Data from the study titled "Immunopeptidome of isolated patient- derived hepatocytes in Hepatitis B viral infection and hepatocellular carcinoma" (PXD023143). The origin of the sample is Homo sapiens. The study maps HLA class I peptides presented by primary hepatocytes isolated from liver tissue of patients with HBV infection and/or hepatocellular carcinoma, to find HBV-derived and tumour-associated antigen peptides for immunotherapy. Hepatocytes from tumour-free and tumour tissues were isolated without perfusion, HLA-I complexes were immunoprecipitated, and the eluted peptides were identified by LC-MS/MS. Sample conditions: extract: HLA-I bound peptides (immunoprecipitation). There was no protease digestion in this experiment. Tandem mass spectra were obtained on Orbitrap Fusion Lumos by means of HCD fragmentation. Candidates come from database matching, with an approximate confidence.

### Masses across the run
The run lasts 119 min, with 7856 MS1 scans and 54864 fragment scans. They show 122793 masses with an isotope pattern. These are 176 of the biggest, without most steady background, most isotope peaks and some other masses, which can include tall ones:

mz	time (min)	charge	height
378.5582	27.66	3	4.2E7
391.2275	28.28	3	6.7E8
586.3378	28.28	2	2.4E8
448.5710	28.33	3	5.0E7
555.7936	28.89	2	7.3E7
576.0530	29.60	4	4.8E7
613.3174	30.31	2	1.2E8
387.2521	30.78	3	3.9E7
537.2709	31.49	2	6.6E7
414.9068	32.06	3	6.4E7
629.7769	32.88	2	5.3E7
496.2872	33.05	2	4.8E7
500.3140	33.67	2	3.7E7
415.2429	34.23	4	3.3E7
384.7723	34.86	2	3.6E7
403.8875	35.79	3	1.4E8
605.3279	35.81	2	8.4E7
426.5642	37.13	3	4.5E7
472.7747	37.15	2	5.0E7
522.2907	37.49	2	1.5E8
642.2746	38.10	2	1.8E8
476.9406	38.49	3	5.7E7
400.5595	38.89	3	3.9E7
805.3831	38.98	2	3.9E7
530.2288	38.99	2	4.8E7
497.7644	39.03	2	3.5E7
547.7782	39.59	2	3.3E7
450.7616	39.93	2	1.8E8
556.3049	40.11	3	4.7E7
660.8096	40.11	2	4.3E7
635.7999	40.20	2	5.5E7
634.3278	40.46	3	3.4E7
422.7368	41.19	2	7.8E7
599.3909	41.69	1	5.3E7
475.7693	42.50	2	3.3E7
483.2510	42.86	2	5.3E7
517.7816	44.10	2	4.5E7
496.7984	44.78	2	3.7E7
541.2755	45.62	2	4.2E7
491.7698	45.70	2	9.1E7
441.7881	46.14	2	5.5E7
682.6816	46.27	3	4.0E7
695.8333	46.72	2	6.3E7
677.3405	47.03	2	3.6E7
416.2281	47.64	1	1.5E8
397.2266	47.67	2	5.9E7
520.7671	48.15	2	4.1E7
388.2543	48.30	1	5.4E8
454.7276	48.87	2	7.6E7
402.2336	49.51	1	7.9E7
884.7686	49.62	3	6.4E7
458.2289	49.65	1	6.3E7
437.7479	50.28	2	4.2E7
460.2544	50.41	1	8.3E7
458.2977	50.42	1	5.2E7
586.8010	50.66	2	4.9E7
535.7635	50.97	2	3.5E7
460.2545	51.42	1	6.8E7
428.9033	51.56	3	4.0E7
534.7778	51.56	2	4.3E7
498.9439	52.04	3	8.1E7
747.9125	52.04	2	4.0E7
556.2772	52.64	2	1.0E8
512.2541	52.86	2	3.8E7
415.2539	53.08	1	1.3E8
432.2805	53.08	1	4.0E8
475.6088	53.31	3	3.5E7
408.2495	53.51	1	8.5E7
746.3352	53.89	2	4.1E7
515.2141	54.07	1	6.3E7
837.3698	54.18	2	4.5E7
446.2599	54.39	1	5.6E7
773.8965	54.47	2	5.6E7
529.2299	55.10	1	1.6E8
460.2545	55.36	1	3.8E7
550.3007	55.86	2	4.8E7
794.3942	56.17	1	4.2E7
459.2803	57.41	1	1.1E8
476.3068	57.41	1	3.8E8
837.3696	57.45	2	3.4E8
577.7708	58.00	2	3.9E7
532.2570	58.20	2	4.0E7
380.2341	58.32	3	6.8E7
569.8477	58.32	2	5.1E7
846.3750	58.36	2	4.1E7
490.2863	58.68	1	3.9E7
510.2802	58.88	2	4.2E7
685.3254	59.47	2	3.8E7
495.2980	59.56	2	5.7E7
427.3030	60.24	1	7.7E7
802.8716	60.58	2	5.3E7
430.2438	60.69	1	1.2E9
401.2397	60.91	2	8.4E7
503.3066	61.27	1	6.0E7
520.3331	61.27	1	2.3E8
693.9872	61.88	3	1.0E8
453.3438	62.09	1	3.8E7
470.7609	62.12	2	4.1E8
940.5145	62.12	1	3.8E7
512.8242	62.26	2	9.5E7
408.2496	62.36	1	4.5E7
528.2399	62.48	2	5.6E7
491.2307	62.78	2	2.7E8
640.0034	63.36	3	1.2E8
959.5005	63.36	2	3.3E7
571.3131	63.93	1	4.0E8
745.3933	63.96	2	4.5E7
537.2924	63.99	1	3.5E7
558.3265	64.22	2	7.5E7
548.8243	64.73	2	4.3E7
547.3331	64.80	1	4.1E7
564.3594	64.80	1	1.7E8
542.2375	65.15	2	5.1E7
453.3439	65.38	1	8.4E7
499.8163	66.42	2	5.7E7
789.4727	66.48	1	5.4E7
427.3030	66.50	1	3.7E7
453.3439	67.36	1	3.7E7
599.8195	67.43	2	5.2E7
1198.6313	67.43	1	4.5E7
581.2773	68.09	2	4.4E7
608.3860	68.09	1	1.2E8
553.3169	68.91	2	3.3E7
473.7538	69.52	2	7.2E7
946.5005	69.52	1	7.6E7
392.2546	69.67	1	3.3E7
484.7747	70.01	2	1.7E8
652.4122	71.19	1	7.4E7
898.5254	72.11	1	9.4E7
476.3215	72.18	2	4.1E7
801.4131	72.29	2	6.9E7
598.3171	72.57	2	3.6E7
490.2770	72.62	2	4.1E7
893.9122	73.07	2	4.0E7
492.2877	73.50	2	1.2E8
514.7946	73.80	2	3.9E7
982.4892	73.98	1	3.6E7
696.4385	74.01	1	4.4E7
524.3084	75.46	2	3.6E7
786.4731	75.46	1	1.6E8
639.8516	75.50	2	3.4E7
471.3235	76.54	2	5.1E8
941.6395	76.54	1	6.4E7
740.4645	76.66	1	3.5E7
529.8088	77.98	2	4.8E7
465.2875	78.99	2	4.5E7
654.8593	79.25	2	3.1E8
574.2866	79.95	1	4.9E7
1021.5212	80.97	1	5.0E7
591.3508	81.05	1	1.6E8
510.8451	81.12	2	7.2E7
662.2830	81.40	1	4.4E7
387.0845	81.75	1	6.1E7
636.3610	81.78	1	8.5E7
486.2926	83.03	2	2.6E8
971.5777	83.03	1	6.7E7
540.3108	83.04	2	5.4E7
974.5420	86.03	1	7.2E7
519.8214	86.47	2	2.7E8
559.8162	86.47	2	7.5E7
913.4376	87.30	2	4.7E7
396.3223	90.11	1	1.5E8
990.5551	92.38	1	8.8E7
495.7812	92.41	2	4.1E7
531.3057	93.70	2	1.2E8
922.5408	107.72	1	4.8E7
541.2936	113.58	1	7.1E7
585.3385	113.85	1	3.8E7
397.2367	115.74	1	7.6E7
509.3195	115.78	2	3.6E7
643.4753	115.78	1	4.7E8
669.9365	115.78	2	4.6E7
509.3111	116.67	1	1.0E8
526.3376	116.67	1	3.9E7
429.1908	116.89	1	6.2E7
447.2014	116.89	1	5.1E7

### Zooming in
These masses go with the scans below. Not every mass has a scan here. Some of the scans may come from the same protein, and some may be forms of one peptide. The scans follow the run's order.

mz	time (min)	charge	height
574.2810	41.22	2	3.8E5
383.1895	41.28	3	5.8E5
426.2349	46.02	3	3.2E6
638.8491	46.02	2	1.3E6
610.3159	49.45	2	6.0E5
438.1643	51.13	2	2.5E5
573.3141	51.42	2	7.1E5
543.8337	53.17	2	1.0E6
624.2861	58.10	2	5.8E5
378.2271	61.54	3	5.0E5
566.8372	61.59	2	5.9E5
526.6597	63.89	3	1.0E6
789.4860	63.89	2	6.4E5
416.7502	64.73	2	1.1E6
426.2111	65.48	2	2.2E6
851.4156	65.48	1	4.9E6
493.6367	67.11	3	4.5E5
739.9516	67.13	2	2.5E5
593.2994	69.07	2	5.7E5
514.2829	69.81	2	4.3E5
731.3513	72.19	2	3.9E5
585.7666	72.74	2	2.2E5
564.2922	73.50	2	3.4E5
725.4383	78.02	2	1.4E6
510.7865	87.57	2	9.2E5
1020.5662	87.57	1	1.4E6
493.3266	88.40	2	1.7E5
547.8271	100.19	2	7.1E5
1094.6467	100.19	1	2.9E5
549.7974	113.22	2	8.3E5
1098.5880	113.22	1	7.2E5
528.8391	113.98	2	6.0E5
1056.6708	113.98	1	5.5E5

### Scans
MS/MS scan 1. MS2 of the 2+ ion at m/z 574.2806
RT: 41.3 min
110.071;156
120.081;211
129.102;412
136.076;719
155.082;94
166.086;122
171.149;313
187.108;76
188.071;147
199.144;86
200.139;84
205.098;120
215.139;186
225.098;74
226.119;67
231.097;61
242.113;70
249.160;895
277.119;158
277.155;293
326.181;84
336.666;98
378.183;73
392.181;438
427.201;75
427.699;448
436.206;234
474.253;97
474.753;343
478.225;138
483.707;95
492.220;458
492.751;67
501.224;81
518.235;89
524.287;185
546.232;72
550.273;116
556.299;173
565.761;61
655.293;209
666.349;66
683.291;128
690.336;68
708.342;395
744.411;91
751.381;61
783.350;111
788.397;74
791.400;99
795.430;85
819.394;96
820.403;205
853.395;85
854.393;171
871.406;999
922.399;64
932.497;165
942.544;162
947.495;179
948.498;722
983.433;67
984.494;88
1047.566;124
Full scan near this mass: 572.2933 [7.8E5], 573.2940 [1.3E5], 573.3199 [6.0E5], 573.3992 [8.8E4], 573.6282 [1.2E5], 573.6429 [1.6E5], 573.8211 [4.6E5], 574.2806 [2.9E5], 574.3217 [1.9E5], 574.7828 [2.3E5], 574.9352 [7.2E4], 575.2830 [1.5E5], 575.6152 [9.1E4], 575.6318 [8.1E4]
Annotation:
ion	m/z
y3	326.181
y5	550.273
y7	708.342
y8	871.406
y8++	436.206
y9	984.494
y9++	492.751
b2	277.155
y7-H2O	690.336
y8-H2O	853.395
y8-H2O++	427.201
a2	249.160
p-NH3++	565.761
H immonium	110.071
Y immonium	136.076
Possible peptides:
* YLYGTHSHGL: 0.99

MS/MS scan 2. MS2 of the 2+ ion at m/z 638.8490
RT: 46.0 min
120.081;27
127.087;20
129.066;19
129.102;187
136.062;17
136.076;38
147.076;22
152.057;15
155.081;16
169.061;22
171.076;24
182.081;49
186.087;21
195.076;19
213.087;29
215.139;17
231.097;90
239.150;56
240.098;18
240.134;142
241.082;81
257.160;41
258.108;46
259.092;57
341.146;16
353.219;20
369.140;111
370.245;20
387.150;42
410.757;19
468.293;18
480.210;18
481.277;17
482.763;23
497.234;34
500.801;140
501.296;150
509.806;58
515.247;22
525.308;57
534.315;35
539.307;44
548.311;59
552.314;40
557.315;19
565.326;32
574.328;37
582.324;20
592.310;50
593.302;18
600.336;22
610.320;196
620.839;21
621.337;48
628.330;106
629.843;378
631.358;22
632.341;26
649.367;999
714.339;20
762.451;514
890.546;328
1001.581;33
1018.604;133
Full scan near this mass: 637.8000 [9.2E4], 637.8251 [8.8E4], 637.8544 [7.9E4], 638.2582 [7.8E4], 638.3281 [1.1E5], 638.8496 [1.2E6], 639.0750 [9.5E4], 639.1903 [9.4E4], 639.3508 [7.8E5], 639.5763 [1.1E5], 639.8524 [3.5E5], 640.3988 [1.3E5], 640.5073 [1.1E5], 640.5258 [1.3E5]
Annotation:
ion	m/z
y1	182.081
y4	552.314
y5	649.367
y6	762.451
y7	890.546
y8	1018.604
y8++	509.806
y9++	574.328
b2	259.092
b3	387.150
b4	515.247
b5	628.330
b9++	548.311
y5-H2O	631.358
y5-NH3	632.341
y8-NH3	1001.581
y8-H2O++	500.801
y8-NH3++	501.296
y9-H2O++	565.326
b2-H2O	241.082
b3-H2O	369.140
b4-H2O	497.234
b5-H2O	610.320
b8-H2O++	482.763
b9-H2O++	539.307
a2	231.097
a5	600.336
p-H2O++	629.843
internal TL	215.139
internal EQ-H2O	240.098
internal QK	257.160
internal EQ	258.108
internal QKL	370.245
internal LPRT	468.293
Y immonium	136.076
Possible peptides:
* EEQKLPRTLY: 0.98

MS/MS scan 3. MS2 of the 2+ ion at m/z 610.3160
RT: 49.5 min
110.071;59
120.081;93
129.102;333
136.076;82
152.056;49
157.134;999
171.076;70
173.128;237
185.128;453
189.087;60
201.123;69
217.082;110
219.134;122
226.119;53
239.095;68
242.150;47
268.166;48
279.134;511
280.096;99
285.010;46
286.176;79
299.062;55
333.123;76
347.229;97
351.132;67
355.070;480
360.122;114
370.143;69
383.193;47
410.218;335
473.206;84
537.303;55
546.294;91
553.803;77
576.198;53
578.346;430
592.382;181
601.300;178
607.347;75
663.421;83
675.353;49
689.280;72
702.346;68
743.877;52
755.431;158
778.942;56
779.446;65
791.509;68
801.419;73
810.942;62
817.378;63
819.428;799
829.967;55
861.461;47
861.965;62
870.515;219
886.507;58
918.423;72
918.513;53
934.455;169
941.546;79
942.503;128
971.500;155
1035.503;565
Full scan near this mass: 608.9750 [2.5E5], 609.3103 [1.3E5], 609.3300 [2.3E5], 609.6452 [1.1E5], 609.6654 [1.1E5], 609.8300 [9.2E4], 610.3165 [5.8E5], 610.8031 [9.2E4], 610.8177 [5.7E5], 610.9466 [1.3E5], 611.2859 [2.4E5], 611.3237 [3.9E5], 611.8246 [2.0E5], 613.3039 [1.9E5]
Annotation:
ion	m/z
y2	219.134
y3	347.229
y5	607.347
y7	819.428
y7++	410.218
y8	934.455
y9	1035.503
b2	185.128
b3	286.176
y2-H2O	201.123
y7-CH4SO	755.431
y7-H2O	801.419
y9-CH4SO	971.500
b3-H2O	268.166
b4-H2O	383.193
a2	157.134
internal TD-CO	189.087
internal TD	217.082
internal PDM[Oxidation]	360.122
internal PDM[Oxidation]I	473.206
internal PDM[Oxidation]IK	601.300
internal PDM[Oxidation]IKT	702.346
Possible peptides:
* AITDPDM[Oxidation]IKTV: 0.99

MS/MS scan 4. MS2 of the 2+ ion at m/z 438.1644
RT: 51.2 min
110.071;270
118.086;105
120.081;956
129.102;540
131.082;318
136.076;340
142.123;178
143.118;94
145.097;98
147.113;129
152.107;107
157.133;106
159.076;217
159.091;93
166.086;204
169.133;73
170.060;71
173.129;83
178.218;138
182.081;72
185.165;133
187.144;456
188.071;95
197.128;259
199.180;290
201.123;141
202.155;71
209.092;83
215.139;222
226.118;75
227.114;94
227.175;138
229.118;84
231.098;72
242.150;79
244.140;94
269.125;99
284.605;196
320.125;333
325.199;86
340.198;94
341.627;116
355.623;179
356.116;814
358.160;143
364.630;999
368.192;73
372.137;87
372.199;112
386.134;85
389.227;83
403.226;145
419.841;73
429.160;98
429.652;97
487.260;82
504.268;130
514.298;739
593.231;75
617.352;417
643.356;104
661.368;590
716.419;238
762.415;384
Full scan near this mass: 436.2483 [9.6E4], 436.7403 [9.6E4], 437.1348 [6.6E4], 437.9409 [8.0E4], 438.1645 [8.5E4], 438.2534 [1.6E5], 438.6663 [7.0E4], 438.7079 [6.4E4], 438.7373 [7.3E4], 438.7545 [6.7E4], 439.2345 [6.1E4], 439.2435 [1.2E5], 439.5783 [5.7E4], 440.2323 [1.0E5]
Annotation: none
Possible peptides: unidentified

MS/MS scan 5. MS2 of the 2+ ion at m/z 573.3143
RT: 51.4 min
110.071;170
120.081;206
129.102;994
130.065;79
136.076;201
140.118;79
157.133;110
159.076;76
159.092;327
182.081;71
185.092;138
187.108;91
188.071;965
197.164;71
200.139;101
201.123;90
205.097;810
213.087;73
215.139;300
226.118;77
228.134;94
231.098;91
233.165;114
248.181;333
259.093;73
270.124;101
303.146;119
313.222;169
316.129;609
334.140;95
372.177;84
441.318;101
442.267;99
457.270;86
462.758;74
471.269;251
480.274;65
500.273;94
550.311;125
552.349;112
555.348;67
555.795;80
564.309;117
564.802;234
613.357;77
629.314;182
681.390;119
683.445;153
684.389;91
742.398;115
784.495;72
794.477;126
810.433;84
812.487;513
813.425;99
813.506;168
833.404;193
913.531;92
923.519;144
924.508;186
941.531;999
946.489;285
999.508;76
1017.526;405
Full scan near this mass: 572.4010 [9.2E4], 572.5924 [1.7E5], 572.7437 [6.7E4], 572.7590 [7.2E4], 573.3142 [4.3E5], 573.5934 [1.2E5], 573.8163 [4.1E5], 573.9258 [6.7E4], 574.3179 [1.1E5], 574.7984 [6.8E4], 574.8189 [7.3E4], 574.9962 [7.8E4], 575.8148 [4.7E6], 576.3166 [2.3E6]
Annotation:
ion	m/z
y1	205.097
y2	334.140
y6	833.404
y7	946.489
y8	1017.526
b2	200.139
b3	313.222
b4	441.318
b6	683.445
b7	812.487
b8	941.531
b8++	471.269
y2-H2O	316.129
y8-H2O	999.508
b5-H2O	552.349
b7-H2O	794.477
b8-H2O	923.519
b8-NH3	924.508
b8-NH3++	462.758
a7	784.495
a8	913.531
p-H2O++	564.309
p-NH3++	564.802
internal EE-CO	231.098
internal EE	259.093
internal ELE	372.177
internal AIKE	442.267
internal KELE	500.273
W immonium	159.092
Possible peptides:
* KAIKELEEW: 0.99

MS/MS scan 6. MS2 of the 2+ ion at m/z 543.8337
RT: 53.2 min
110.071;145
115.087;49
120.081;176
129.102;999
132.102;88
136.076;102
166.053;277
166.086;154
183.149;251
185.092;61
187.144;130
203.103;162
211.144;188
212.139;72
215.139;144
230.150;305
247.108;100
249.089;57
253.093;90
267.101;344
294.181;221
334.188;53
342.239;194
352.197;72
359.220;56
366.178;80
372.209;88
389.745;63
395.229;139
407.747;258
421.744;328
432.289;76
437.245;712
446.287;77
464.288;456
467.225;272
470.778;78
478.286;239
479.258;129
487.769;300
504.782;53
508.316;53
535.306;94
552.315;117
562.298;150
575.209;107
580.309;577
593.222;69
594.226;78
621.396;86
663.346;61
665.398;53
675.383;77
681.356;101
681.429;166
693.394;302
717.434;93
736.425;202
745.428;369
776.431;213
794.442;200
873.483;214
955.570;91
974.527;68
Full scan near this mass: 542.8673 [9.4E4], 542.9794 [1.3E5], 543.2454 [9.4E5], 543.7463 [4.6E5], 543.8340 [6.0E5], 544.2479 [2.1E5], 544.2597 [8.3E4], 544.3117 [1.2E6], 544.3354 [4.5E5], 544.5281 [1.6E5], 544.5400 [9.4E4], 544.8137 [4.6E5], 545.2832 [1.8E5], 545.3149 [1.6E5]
Annotation:
ion	m/z
y1	132.102
y3	342.239
b6	745.428
b7++	421.744
b8	955.570
b8++	478.286
y8-H2O++	470.778
b6-CH4SO	681.429
a6	717.434
Possible peptides:
* KLKEM[Oxidation]VPII: 0.90
Likely co-fragmented peptide: LTHDIITKF, 2+, precursor 544.31. Ions: y1 166.086, b2 215.139, y2 294.181, b3 352.197, y3 395.229, b4 467.225, y4 508.316, b5 580.309, y5 621.396, b6 693.394, y6 736.425, b7 794.442, y7 873.483, y8 974.527

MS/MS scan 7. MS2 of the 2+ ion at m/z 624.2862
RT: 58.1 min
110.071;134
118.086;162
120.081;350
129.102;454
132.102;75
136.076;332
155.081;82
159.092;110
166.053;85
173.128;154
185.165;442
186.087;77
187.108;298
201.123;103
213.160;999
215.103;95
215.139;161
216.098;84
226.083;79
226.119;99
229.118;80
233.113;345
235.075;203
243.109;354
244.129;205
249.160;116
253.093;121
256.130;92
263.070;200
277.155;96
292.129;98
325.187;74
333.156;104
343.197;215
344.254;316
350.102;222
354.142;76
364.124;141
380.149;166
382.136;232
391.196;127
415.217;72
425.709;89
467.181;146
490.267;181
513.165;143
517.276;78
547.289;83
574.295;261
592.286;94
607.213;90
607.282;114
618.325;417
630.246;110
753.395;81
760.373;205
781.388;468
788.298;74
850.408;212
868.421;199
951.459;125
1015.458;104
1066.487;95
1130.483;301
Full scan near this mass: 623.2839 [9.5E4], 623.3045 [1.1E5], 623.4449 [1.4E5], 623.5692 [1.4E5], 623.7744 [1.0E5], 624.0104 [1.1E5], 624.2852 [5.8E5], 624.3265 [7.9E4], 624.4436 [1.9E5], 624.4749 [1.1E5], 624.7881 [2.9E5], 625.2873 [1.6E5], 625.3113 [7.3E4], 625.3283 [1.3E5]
Annotation:
ion	m/z
y1	118.086
y2	233.113
y3	380.149
y4	467.181
y5	630.246
b2	244.129
b3	343.197
b4	490.267
b5	547.289
b6	618.325
b7	781.388
b7++	391.196
b8	868.421
b9	1015.458
b10	1130.483
y2-H2O	215.103
b2-H2O	226.119
b3-H2O	325.187
b8-H2O	850.408
b8-H2O++	425.709
b9-CH4SO	951.459
b10-CH4SO	1066.487
a7	753.395
p-CH4SO++	592.286
internal GAY	292.129
internal SM[Oxidation]D	350.102
internal YSM[Oxidation]D	513.165
F immonium	120.081
Y immonium	136.076
Possible peptides:
* KDVFGAYSM[Oxidation]DV: 0.99

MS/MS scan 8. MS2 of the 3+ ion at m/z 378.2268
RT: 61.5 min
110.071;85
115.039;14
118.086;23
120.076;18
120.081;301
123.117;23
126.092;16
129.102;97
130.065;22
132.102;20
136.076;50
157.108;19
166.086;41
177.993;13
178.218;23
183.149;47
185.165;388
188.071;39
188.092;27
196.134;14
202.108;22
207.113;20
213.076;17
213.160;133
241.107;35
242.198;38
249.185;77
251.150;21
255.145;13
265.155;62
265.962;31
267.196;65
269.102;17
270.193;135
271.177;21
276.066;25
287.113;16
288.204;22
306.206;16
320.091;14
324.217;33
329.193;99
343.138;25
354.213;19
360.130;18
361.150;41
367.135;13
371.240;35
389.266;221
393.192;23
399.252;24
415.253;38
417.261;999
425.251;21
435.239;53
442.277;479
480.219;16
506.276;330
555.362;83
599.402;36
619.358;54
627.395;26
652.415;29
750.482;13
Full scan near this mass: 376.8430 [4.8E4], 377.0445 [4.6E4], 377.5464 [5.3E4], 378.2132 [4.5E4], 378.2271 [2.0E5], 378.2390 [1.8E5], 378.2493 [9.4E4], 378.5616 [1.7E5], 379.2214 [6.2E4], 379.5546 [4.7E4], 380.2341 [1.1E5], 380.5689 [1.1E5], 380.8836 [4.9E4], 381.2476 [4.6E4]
Annotation:
ion	m/z
y1	132.102
y2	288.204
y3	435.239
y4	506.276
y5	619.358
b2	270.193
b3	417.261
b5	627.395
y2-NH3	271.177
y3-CH4SO	371.240
y4-CH4SO	442.277
y5-CH4SO	555.362
y6-CH4SO	652.415
b3-H2O	399.252
a2	242.198
a3	389.266
a5	599.402
F immonium	120.081
Possible peptides:
* RLFPIAM[Oxidation]RL: 0.99

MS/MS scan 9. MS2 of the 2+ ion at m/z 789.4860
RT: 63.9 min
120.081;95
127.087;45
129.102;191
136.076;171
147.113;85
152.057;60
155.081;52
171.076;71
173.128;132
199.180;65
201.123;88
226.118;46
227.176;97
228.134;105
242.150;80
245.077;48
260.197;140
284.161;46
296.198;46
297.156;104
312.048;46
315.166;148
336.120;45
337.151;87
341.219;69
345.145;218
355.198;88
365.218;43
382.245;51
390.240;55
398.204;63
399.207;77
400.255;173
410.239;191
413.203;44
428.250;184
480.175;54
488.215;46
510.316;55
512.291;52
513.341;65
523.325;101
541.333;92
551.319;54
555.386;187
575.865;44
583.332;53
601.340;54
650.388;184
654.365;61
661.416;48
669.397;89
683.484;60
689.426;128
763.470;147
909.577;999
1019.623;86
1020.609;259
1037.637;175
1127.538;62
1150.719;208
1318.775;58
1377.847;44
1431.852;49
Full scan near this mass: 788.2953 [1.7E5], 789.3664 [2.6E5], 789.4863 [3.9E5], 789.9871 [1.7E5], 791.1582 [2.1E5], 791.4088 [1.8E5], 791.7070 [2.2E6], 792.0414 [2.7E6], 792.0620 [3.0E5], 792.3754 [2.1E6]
Annotation:
ion	m/z
y1	147.113
y2	260.197
y5	555.386
y6	683.484
y8	909.577
y9	1037.637
y10	1150.719
y10++	575.865
y13	1377.847
y13++	689.426
b2	201.123
b4	315.166
b5	428.250
b6	541.333
b7	669.397
b10++	512.291
b13	1318.775
b14	1431.852
y1-H2O	129.102
y9-H2O	1019.623
y9-NH3	1020.609
y9-H2O++	510.316
b4-H2O	297.156
b5-H2O	410.239
b6-H2O	523.325
a2	173.128
a5	400.255
a6	513.341
internal LL-CO	199.180
internal QP	226.118
internal LL	227.176
internal LGG	228.134
internal LQ	242.150
internal PVV	296.198
internal LGGL	341.219
internal PEK	355.198
internal PEKPV	551.319
internal PEKPVV	650.388
Possible peptides:
* SLGGLLQPEKPVVLK: 0.99

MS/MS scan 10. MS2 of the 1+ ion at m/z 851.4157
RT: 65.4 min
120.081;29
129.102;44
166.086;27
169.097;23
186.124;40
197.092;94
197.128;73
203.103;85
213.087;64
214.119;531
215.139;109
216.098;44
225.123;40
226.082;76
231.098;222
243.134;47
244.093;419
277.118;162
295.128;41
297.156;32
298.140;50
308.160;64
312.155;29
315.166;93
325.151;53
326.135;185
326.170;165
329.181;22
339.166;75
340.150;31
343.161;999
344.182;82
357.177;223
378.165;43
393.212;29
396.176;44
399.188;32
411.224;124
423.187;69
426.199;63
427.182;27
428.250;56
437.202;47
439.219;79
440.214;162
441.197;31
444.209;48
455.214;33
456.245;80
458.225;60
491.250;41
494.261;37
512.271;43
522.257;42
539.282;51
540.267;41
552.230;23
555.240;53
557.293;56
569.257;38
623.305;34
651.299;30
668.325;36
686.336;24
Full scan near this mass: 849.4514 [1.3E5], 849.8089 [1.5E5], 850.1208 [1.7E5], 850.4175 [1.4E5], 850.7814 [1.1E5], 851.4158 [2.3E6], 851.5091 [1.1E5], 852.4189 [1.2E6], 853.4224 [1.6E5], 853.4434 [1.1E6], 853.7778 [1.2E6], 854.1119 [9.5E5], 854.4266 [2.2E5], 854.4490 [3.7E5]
Annotation:
ion	m/z
y1	166.086
y2	295.128
y3	396.176
b2	214.119
b3	343.161
b4	456.245
b5	557.293
b6	686.336
y2-H2O	277.118
y3-H2O	378.165
y4-H2O	491.250
b4-NH3	439.219
b5-H2O	539.282
b5-NH3	540.267
b6-H2O	668.325
a2	186.124
a3	315.166
a4	428.250
internal ELT-H2O	326.170
internal NEL-H2O	339.166
internal ELT	344.182
internal NEL	357.177
internal NELT	458.225
F immonium	120.081
Possible peptides:
* VNELTEF: 0.90

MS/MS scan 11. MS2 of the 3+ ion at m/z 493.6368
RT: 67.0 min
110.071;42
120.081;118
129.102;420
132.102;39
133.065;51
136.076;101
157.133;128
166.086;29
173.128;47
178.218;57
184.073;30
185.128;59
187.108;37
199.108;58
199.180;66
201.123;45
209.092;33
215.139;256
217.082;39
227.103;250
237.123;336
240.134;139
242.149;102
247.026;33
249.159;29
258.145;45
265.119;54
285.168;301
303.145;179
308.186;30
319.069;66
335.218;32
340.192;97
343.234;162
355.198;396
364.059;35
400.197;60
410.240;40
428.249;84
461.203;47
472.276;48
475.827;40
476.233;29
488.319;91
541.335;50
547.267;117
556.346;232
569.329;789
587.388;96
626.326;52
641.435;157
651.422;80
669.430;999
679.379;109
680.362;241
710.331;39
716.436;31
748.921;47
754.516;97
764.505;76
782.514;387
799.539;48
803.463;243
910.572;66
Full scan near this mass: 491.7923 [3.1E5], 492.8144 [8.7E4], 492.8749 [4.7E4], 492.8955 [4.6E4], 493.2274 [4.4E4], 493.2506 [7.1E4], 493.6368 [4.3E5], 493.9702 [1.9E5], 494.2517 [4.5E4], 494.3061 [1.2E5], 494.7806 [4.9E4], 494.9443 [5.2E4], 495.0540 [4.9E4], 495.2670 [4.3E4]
Annotation:
ion	m/z
y2	215.139
y3	343.234
y4	472.276
y5	569.329
y5++	285.168
b6	556.346
b7	669.430
b7++	335.218
b8	782.514
b9	910.572
y6-H2O	679.379
y6-NH3	680.362
y6-H2O++	340.192
b7-H2O	651.422
b8-H2O	764.505
a7	641.435
a8	754.516
internal LS-CO	173.128
internal PE-CO	199.108
internal LS	201.123
internal PE-H2O	209.092
internal PE	227.103
internal EK-H2O	240.134
internal LQ	242.149
internal EK	258.145
internal PEK	355.198
Possible peptides:
* KLSLGGLLQPEKPV: 0.99

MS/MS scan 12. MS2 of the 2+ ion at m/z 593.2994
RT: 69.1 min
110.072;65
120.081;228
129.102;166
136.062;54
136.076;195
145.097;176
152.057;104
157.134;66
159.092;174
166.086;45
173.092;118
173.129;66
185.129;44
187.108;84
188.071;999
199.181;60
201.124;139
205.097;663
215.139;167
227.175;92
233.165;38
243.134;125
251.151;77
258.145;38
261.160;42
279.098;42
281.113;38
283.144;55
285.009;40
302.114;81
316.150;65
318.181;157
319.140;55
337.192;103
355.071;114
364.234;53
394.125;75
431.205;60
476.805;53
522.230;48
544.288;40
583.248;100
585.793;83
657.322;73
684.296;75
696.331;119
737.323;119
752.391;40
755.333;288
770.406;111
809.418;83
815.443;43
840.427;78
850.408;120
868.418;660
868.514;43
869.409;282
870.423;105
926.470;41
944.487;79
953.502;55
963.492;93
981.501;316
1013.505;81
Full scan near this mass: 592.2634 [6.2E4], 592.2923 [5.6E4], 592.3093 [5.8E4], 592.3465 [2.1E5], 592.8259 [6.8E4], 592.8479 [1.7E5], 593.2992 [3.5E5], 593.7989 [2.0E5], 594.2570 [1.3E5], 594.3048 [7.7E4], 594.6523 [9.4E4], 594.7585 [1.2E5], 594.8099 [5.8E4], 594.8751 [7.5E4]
Annotation:
ion	m/z
y1	205.097
y2	318.181
y8	926.470
y9	1013.505
b2	173.092
b6	583.248
b7	684.296
b8	755.333
b9	868.418
b10	981.501
b8-H2O	737.323
b9-H2O	850.408
b10-H2O	963.492
a2	145.097
a9	840.427
a10	953.502
H immonium	110.072
W immonium	159.092
Possible peptides:
* TASADHTALLW: 0.99

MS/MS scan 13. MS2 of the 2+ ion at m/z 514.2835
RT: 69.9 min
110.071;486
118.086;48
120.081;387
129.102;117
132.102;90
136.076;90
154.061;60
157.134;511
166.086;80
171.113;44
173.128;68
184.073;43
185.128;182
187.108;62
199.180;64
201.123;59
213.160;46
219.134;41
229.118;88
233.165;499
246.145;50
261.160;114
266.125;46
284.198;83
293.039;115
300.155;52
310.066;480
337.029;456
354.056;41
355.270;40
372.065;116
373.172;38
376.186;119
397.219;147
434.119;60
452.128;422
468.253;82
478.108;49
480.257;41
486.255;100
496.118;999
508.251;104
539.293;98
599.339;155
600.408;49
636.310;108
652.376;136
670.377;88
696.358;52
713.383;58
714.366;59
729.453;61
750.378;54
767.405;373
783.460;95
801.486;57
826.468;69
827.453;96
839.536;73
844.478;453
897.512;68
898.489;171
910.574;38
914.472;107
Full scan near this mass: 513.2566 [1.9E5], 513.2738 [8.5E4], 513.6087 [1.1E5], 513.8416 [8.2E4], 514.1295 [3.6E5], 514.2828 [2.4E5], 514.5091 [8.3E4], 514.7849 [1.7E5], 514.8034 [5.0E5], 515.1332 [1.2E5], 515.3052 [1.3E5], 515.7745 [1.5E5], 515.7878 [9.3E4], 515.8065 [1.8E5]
Annotation:
ion	m/z
y1	132.102
y3	397.219
y4	468.253
y5	539.293
y6	652.376
y7	767.405
y8	914.472
b2	261.160
b3	376.186
y7-NH3	750.378
a2	233.165
internal DLA	300.155
H immonium	110.071
F immonium	120.081
Possible peptides:
* LFDLAAHQI: 0.99

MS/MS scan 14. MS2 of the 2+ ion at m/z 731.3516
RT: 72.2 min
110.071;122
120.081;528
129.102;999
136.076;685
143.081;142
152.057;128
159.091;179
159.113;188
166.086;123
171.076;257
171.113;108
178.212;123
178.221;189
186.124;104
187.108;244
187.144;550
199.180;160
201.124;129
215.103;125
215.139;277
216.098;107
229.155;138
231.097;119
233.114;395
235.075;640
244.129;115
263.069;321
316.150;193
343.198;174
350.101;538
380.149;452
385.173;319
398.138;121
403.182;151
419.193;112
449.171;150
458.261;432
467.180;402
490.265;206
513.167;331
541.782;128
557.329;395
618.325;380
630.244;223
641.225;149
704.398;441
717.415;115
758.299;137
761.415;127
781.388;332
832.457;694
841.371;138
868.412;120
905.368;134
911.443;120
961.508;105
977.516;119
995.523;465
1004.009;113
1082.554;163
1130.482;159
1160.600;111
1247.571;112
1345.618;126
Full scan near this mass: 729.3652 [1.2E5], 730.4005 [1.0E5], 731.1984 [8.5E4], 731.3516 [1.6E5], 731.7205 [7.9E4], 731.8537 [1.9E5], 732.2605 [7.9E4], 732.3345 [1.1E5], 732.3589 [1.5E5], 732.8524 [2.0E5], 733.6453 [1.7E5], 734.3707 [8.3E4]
Relative to scan 7, the neutral mass is about 214.13 Da heavier. Shared peaks include scan 7's y2, y3, y4 and y5. Shifted by that mass: scan 7's b2 to 458.261 (b4 here), b3 to 557.329 (b5 here), b4 to 704.398 (b6 here), b5 to 761.415 (b7 here), b6 to 832.457 (b8 here).
Annotation:
ion	m/z
y2	233.114
y3	380.149
y4	467.180
y5	630.244
y7	758.299
y8	905.368
y11	1247.571
b2	215.139
b4	458.261
b5	557.329
b6	704.398
b7	761.415
b8	832.457
b9	995.523
b10	1082.554
b10++	541.782
y2-H2O	215.103
y3-CH4SO	316.150
y4-CH4SO	403.182
y4-H2O	449.171
y8-CH4SO	841.371
b9-H2O	977.516
a2	187.144
internal SM[Oxidation]	235.075
internal KD	244.129
internal M[Oxidation]D	263.069
internal KDV	343.198
internal SM[Oxidation]D	350.101
internal YSM[Oxidation]	398.138
internal DVFG	419.193
internal KDVF	490.265
internal YSM[Oxidation]D	513.167
F immonium	120.081
Y immonium	136.076
Possible peptides:
* TLKDVFGAYSM[Oxidation]DV: 0.99

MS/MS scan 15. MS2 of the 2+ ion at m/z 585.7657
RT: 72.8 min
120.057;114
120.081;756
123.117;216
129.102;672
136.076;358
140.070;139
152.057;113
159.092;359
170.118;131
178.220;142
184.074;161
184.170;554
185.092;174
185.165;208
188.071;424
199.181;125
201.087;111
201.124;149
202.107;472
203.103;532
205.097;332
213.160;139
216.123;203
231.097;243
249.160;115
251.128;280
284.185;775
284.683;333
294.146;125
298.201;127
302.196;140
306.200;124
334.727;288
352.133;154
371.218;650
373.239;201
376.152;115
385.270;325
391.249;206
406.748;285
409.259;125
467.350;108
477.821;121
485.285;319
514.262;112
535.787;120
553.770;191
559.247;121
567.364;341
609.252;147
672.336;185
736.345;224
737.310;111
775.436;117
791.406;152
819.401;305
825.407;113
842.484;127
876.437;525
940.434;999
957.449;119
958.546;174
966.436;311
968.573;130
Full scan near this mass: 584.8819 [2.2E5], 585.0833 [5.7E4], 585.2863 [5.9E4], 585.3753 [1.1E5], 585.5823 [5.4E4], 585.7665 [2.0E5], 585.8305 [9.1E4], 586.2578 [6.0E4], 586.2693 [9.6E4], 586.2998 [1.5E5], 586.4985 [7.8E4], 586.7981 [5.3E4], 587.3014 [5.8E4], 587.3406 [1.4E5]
Annotation:
ion	m/z
y1	205.097
y2	352.133
y6	825.407
y7	940.434
b2	231.097
b5	559.247
b6	672.336
b7	819.401
b8	966.436
y7-CH4SO	876.437
a2	203.103
a7	791.406
p-CH4SO++	553.770
F immonium	120.081
W immonium	159.092
Possible peptides:
* TEDGRLFM[Oxidation]W: 0.99

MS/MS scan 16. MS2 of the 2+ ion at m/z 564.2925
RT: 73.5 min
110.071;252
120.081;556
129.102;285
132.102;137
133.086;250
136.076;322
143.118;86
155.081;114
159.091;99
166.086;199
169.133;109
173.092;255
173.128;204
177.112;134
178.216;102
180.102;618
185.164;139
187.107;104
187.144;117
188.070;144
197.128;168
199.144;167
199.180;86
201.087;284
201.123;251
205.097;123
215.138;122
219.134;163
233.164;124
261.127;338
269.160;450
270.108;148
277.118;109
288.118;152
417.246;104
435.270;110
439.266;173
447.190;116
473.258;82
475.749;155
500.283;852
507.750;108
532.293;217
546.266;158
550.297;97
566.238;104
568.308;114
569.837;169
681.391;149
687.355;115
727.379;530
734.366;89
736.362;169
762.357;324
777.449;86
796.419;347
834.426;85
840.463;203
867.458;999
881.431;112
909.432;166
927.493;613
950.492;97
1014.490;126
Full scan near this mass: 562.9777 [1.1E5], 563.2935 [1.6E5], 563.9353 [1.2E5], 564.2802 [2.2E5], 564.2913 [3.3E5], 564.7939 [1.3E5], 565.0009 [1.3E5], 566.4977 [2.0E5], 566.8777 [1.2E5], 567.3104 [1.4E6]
Annotation:
ion	m/z
y1	132.102
y2	269.160
y4	439.266
y5	568.308
y6	681.391
y7	796.419
y8	867.458
y9	1014.490
y9++	507.750
b2	261.127
b4	447.190
y5-H2O	550.297
y9-CH4SO	950.492
y9-CH4SO++	475.749
b2-CH4SO	197.128
p-CH4SO++	532.293
H immonium	110.071
Possible peptides:
* LM[Oxidation]ADLEGLHL: 0.99

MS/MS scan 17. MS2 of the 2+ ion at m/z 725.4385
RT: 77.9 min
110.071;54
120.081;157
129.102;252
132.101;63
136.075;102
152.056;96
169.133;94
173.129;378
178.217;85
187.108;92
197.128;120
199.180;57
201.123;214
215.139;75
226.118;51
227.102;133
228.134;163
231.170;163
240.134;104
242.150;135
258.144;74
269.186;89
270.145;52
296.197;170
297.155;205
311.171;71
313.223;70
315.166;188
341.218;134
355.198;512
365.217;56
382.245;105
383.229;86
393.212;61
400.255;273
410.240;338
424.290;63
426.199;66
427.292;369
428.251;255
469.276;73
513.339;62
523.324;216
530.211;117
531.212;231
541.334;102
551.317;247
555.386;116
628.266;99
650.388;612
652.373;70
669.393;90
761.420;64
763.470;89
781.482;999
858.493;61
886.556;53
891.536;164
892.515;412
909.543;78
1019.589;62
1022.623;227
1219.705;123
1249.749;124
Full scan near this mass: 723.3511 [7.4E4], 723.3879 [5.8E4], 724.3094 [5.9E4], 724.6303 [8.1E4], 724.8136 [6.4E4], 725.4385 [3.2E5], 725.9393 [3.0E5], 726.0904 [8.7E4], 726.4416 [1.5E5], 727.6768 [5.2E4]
Against scan 9, this peptide measures about 128.10 Da lighter. Shared peaks include that scan's b2, b4, b5, b6 and b7. Shifted by that mass: that scan's y2 to 132.101 (y1 here), y5 to 427.292 (y4 here), y6 to 555.386 (y5 here), y8 to 781.482 (y7 here), y9 to 909.543 (y8 here).
Annotation:
ion	m/z
y1	132.101
y2	231.170
y4	427.292
y5	555.386
y7	781.482
y8	909.543
y9	1022.623
y12	1249.749
b2	201.123
b3	258.144
b4	315.166
b5	428.251
b6	541.334
b7	669.393
b12	1219.705
y7-H2O	763.470
y8-H2O	891.536
y8-NH3	892.515
b3-H2O	240.134
b4-H2O	297.155
b5-H2O	410.240
b6-H2O	523.324
a2	173.129
a5	400.255
a6	513.339
internal PV-CO	169.133
internal PV	197.128
internal QP	226.118
internal PE	227.102
internal LGG	228.134
internal LQ	242.150
internal PVV	296.197
internal LGGL	341.218
internal PEK	355.198
internal KPVV	424.290
internal PEKPV	551.317
internal PEKPVV	650.388
Possible peptides:
* SLGGLLQPEKPVVL: 0.99

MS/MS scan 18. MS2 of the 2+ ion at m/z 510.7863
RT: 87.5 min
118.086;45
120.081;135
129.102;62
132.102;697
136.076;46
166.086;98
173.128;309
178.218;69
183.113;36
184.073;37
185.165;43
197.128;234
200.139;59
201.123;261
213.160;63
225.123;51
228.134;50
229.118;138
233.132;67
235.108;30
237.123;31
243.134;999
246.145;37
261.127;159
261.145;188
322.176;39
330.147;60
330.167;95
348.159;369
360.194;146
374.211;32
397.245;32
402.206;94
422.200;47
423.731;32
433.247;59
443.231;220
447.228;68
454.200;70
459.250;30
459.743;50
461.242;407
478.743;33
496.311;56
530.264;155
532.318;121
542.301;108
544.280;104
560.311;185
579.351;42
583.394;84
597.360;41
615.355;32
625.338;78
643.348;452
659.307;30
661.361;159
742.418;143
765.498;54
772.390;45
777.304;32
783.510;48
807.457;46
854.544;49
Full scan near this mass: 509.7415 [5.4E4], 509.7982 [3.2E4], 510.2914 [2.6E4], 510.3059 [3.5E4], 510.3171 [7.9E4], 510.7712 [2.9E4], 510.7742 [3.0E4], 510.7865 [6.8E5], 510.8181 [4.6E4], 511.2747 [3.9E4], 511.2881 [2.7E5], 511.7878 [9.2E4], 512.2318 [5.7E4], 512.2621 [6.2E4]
Annotation:
ion	m/z
y1	132.102
y2	261.145
b2	201.123
b3	348.159
b4	461.242
b5	560.311
b6	661.361
y2-H2O	243.134
b2-H2O	183.113
b3-H2O	330.147
b4-CH4SO	397.245
b4-H2O	443.231
b5-CH4SO	496.311
b5-H2O	542.301
b6-CH4SO	597.360
b6-H2O	643.348
b7-H2O	742.418
a2	173.128
a4	433.247
a5	532.318
internal LV-CO	185.165
internal LV	213.160
internal VE	229.118
internal LM[Oxidation]-CO	233.132
internal LM[Oxidation]	261.127
internal TVE	330.167
internal M[Oxidation]LV	360.194
internal LM[Oxidation]L	374.211
Possible peptides:
* SLM[Oxidation]LVTVEL: 0.99

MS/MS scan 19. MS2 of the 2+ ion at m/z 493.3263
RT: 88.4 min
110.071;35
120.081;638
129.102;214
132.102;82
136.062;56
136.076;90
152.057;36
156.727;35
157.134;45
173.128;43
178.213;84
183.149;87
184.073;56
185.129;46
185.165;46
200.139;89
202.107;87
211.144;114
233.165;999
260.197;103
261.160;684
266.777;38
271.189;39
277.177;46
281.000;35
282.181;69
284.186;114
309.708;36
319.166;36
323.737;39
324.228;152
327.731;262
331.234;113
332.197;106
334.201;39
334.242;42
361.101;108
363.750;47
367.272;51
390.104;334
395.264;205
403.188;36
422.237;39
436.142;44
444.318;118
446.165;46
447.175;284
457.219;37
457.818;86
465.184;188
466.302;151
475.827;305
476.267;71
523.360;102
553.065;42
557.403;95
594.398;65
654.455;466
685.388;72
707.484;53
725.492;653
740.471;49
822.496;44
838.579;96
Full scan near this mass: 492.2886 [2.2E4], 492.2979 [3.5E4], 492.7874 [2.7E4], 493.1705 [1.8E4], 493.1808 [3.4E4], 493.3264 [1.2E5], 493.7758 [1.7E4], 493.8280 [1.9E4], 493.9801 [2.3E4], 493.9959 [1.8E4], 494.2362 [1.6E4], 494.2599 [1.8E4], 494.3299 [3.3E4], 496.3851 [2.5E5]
Annotation:
ion	m/z
y1	132.102
y2	260.197
y3	331.234
y4	444.318
y5	557.403
y6	654.455
y6++	327.731
y7	725.492
y8	838.579
b2	261.160
b3	332.197
a2	233.165
internal LA-CO	157.134
internal PL-CO	183.149
internal LA	185.129
internal AK	200.139
internal PL	211.144
internal LAP	282.181
internal PLL	324.228
internal LAPL	395.264
internal PLLAK	523.360
F immonium	120.081
Possible peptides:
* FLAPLLAKL: 0.99

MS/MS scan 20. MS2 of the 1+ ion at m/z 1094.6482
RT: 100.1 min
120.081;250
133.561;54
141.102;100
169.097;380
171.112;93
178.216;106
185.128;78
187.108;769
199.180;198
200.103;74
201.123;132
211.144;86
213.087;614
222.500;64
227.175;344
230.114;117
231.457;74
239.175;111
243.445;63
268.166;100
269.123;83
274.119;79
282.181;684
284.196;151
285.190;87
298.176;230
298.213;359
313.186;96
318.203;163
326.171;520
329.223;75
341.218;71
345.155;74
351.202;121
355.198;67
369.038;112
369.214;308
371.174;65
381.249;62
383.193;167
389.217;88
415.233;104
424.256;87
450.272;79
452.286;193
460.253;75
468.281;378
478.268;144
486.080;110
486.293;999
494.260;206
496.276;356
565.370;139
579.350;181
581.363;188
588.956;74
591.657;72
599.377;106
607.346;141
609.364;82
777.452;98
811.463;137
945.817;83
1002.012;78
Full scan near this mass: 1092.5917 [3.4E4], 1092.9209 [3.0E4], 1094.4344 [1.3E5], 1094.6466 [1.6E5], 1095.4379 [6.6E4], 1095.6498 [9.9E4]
Annotation:
ion	m/z
y3	318.203
y5	486.293
y6	599.377
y8	811.463
b2	171.112
b3	284.196
b4	381.249
b5	496.276
b6	609.364
b8	777.452
y2-H2O	187.108
y5-H2O	468.281
y6-H2O	581.363
b5-H2O	478.268
internal IPA	282.181
internal IPD	326.171
internal PALS	369.214
internal PDIPA	494.260
internal PDIPAL	607.346
Possible peptides:
* GLIPDIPALSV: 0.99

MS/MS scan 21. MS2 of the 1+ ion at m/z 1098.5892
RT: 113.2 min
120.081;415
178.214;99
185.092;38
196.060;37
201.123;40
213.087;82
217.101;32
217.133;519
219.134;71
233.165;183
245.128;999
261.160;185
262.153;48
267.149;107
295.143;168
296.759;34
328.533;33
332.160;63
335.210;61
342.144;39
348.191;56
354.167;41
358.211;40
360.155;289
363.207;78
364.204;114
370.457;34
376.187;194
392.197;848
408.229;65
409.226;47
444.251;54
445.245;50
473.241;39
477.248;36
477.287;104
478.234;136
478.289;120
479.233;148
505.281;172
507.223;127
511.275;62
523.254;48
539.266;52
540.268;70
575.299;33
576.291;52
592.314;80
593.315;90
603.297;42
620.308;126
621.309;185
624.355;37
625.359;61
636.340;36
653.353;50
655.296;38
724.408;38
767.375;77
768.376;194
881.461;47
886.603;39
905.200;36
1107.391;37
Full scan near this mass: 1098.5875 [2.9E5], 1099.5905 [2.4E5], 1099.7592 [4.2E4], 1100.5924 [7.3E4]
Annotation:
ion	m/z
y2	219.134
b2	261.160
b3	376.187
b4	473.241
b5	620.308
b6	767.375
y2-H2O	201.123
a2	233.165
a3	348.191
a4	445.245
a5	592.314
F immonium	120.081
Possible peptides:
* FLDPFFLSI: 0.99

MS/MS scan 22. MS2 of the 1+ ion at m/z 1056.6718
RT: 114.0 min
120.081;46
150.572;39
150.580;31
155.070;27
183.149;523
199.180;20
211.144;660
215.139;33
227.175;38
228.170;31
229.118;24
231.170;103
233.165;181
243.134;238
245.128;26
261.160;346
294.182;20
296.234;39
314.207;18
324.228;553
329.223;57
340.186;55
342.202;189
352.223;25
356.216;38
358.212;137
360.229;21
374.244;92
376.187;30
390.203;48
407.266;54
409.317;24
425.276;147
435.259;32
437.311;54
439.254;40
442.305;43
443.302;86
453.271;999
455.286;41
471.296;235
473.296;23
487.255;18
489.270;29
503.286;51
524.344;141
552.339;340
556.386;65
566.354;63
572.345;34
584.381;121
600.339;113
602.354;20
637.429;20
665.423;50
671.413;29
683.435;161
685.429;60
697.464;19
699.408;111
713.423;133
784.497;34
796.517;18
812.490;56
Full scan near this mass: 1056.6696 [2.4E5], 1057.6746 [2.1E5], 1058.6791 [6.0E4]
Annotation:
ion	m/z
y2	231.170
y4	473.296
y6	683.435
y7	796.517
b2	261.160
b3	374.244
b4	471.296
b5	584.381
b6	697.464
y3-H2O	342.202
y4-H2O	455.286
y6-H2O	665.423
a2	233.165
a4	443.302
a5	556.386
internal LIP	324.228
internal ILE	356.216
internal LIPI	437.311
internal PILE	453.271
internal PILEV	552.339
F immonium	120.081
Possible peptides:
* FLIPILEVL: 0.99

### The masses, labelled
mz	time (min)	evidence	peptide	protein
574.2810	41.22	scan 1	YLYGTHSHGL	CYP3A4
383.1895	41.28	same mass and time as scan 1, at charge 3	YLYGTHSHGL	CYP3A4
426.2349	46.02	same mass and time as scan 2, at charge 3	EEQKLPRTLY	LILRB5
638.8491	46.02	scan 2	EEQKLPRTLY	LILRB5
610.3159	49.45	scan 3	AITDPDM[Oxidation]IKTV	CYP3A4 (or a close relative)
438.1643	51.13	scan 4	unknown	-
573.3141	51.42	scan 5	KAIKELEEW	CLTA
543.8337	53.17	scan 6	KLKEM[Oxidation]VPII	CYP3A4 (or a close relative)
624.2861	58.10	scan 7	KDVFGAYSM[Oxidation]DV	CYP3A4
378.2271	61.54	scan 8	RLFPIAM[Oxidation]RL	CYP3A4
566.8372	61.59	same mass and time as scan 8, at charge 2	RLFPIAM[Oxidation]RL	CYP3A4
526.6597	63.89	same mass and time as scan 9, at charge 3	SLGGLLQPEKPVVLK	CYP3A4
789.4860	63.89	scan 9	SLGGLLQPEKPVVLK	CYP3A4
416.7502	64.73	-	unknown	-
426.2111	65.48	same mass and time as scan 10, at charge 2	VNELTEF	-
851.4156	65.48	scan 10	VNELTEF	-
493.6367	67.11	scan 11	KLSLGGLLQPEKPV	CYP3A4
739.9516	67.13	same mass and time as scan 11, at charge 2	KLSLGGLLQPEKPV	CYP3A4
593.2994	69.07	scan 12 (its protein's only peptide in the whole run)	TASADHTALLW	WDR37 (rests on one peptide)
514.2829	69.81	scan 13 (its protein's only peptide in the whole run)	LFDLAAHQI	CHST15 (rests on one peptide)
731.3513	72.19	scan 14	TLKDVFGAYSM[Oxidation]DV	CYP3A4
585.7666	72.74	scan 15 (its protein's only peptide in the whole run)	TEDGRLFM[Oxidation]W	RPGR (rests on one peptide)
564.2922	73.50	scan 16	LM[Oxidation]ADLEGLHL	AP3B1
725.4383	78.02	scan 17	SLGGLLQPEKPVVL	CYP3A4
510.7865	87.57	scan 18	SLM[Oxidation]LVTVEL	AP3B1
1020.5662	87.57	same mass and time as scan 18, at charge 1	SLM[Oxidation]LVTVEL	AP3B1
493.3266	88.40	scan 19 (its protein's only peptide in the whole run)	FLAPLLAKL	MFSD4B (rests on one peptide)
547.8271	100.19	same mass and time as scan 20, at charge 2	GLIPDIPALSV	LILRB5
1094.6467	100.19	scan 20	GLIPDIPALSV	LILRB5
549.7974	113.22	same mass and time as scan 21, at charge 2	FLDPFFLSI	CYP3A4
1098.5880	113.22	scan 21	FLDPFFLSI	CYP3A4
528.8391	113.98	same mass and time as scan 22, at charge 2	FLIPILEVL	CYP3A4
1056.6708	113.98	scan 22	FLIPILEVL	CYP3A4

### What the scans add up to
- Scans 1, 3, 6, 7, 8, 9, 11, 14, 17, 21 and 22: 11 peptides of Cytochrome P450 3A4 (CYP3A4, P08684). These scans cover residues 23-32, 83-93, 141-149, 171-183, 215-223, 228-236, 365-373 and 476-492 of its 503 residues. 2 of the peptides could also come from a close relative.
- Scans 2 and 20: 2 peptides of Leukocyte immunoglobulin-like receptor subfamily B member 5 (LILRB5, O75023). These scans cover residues 158-167 and 318-328 of its 590 residues.
- Scans 16 and 18: 2 peptides of AP-3 complex subunit beta-1 (AP3B1, O00203). These scans cover residues 842-851 and 1054-1062 of its 1094 residues.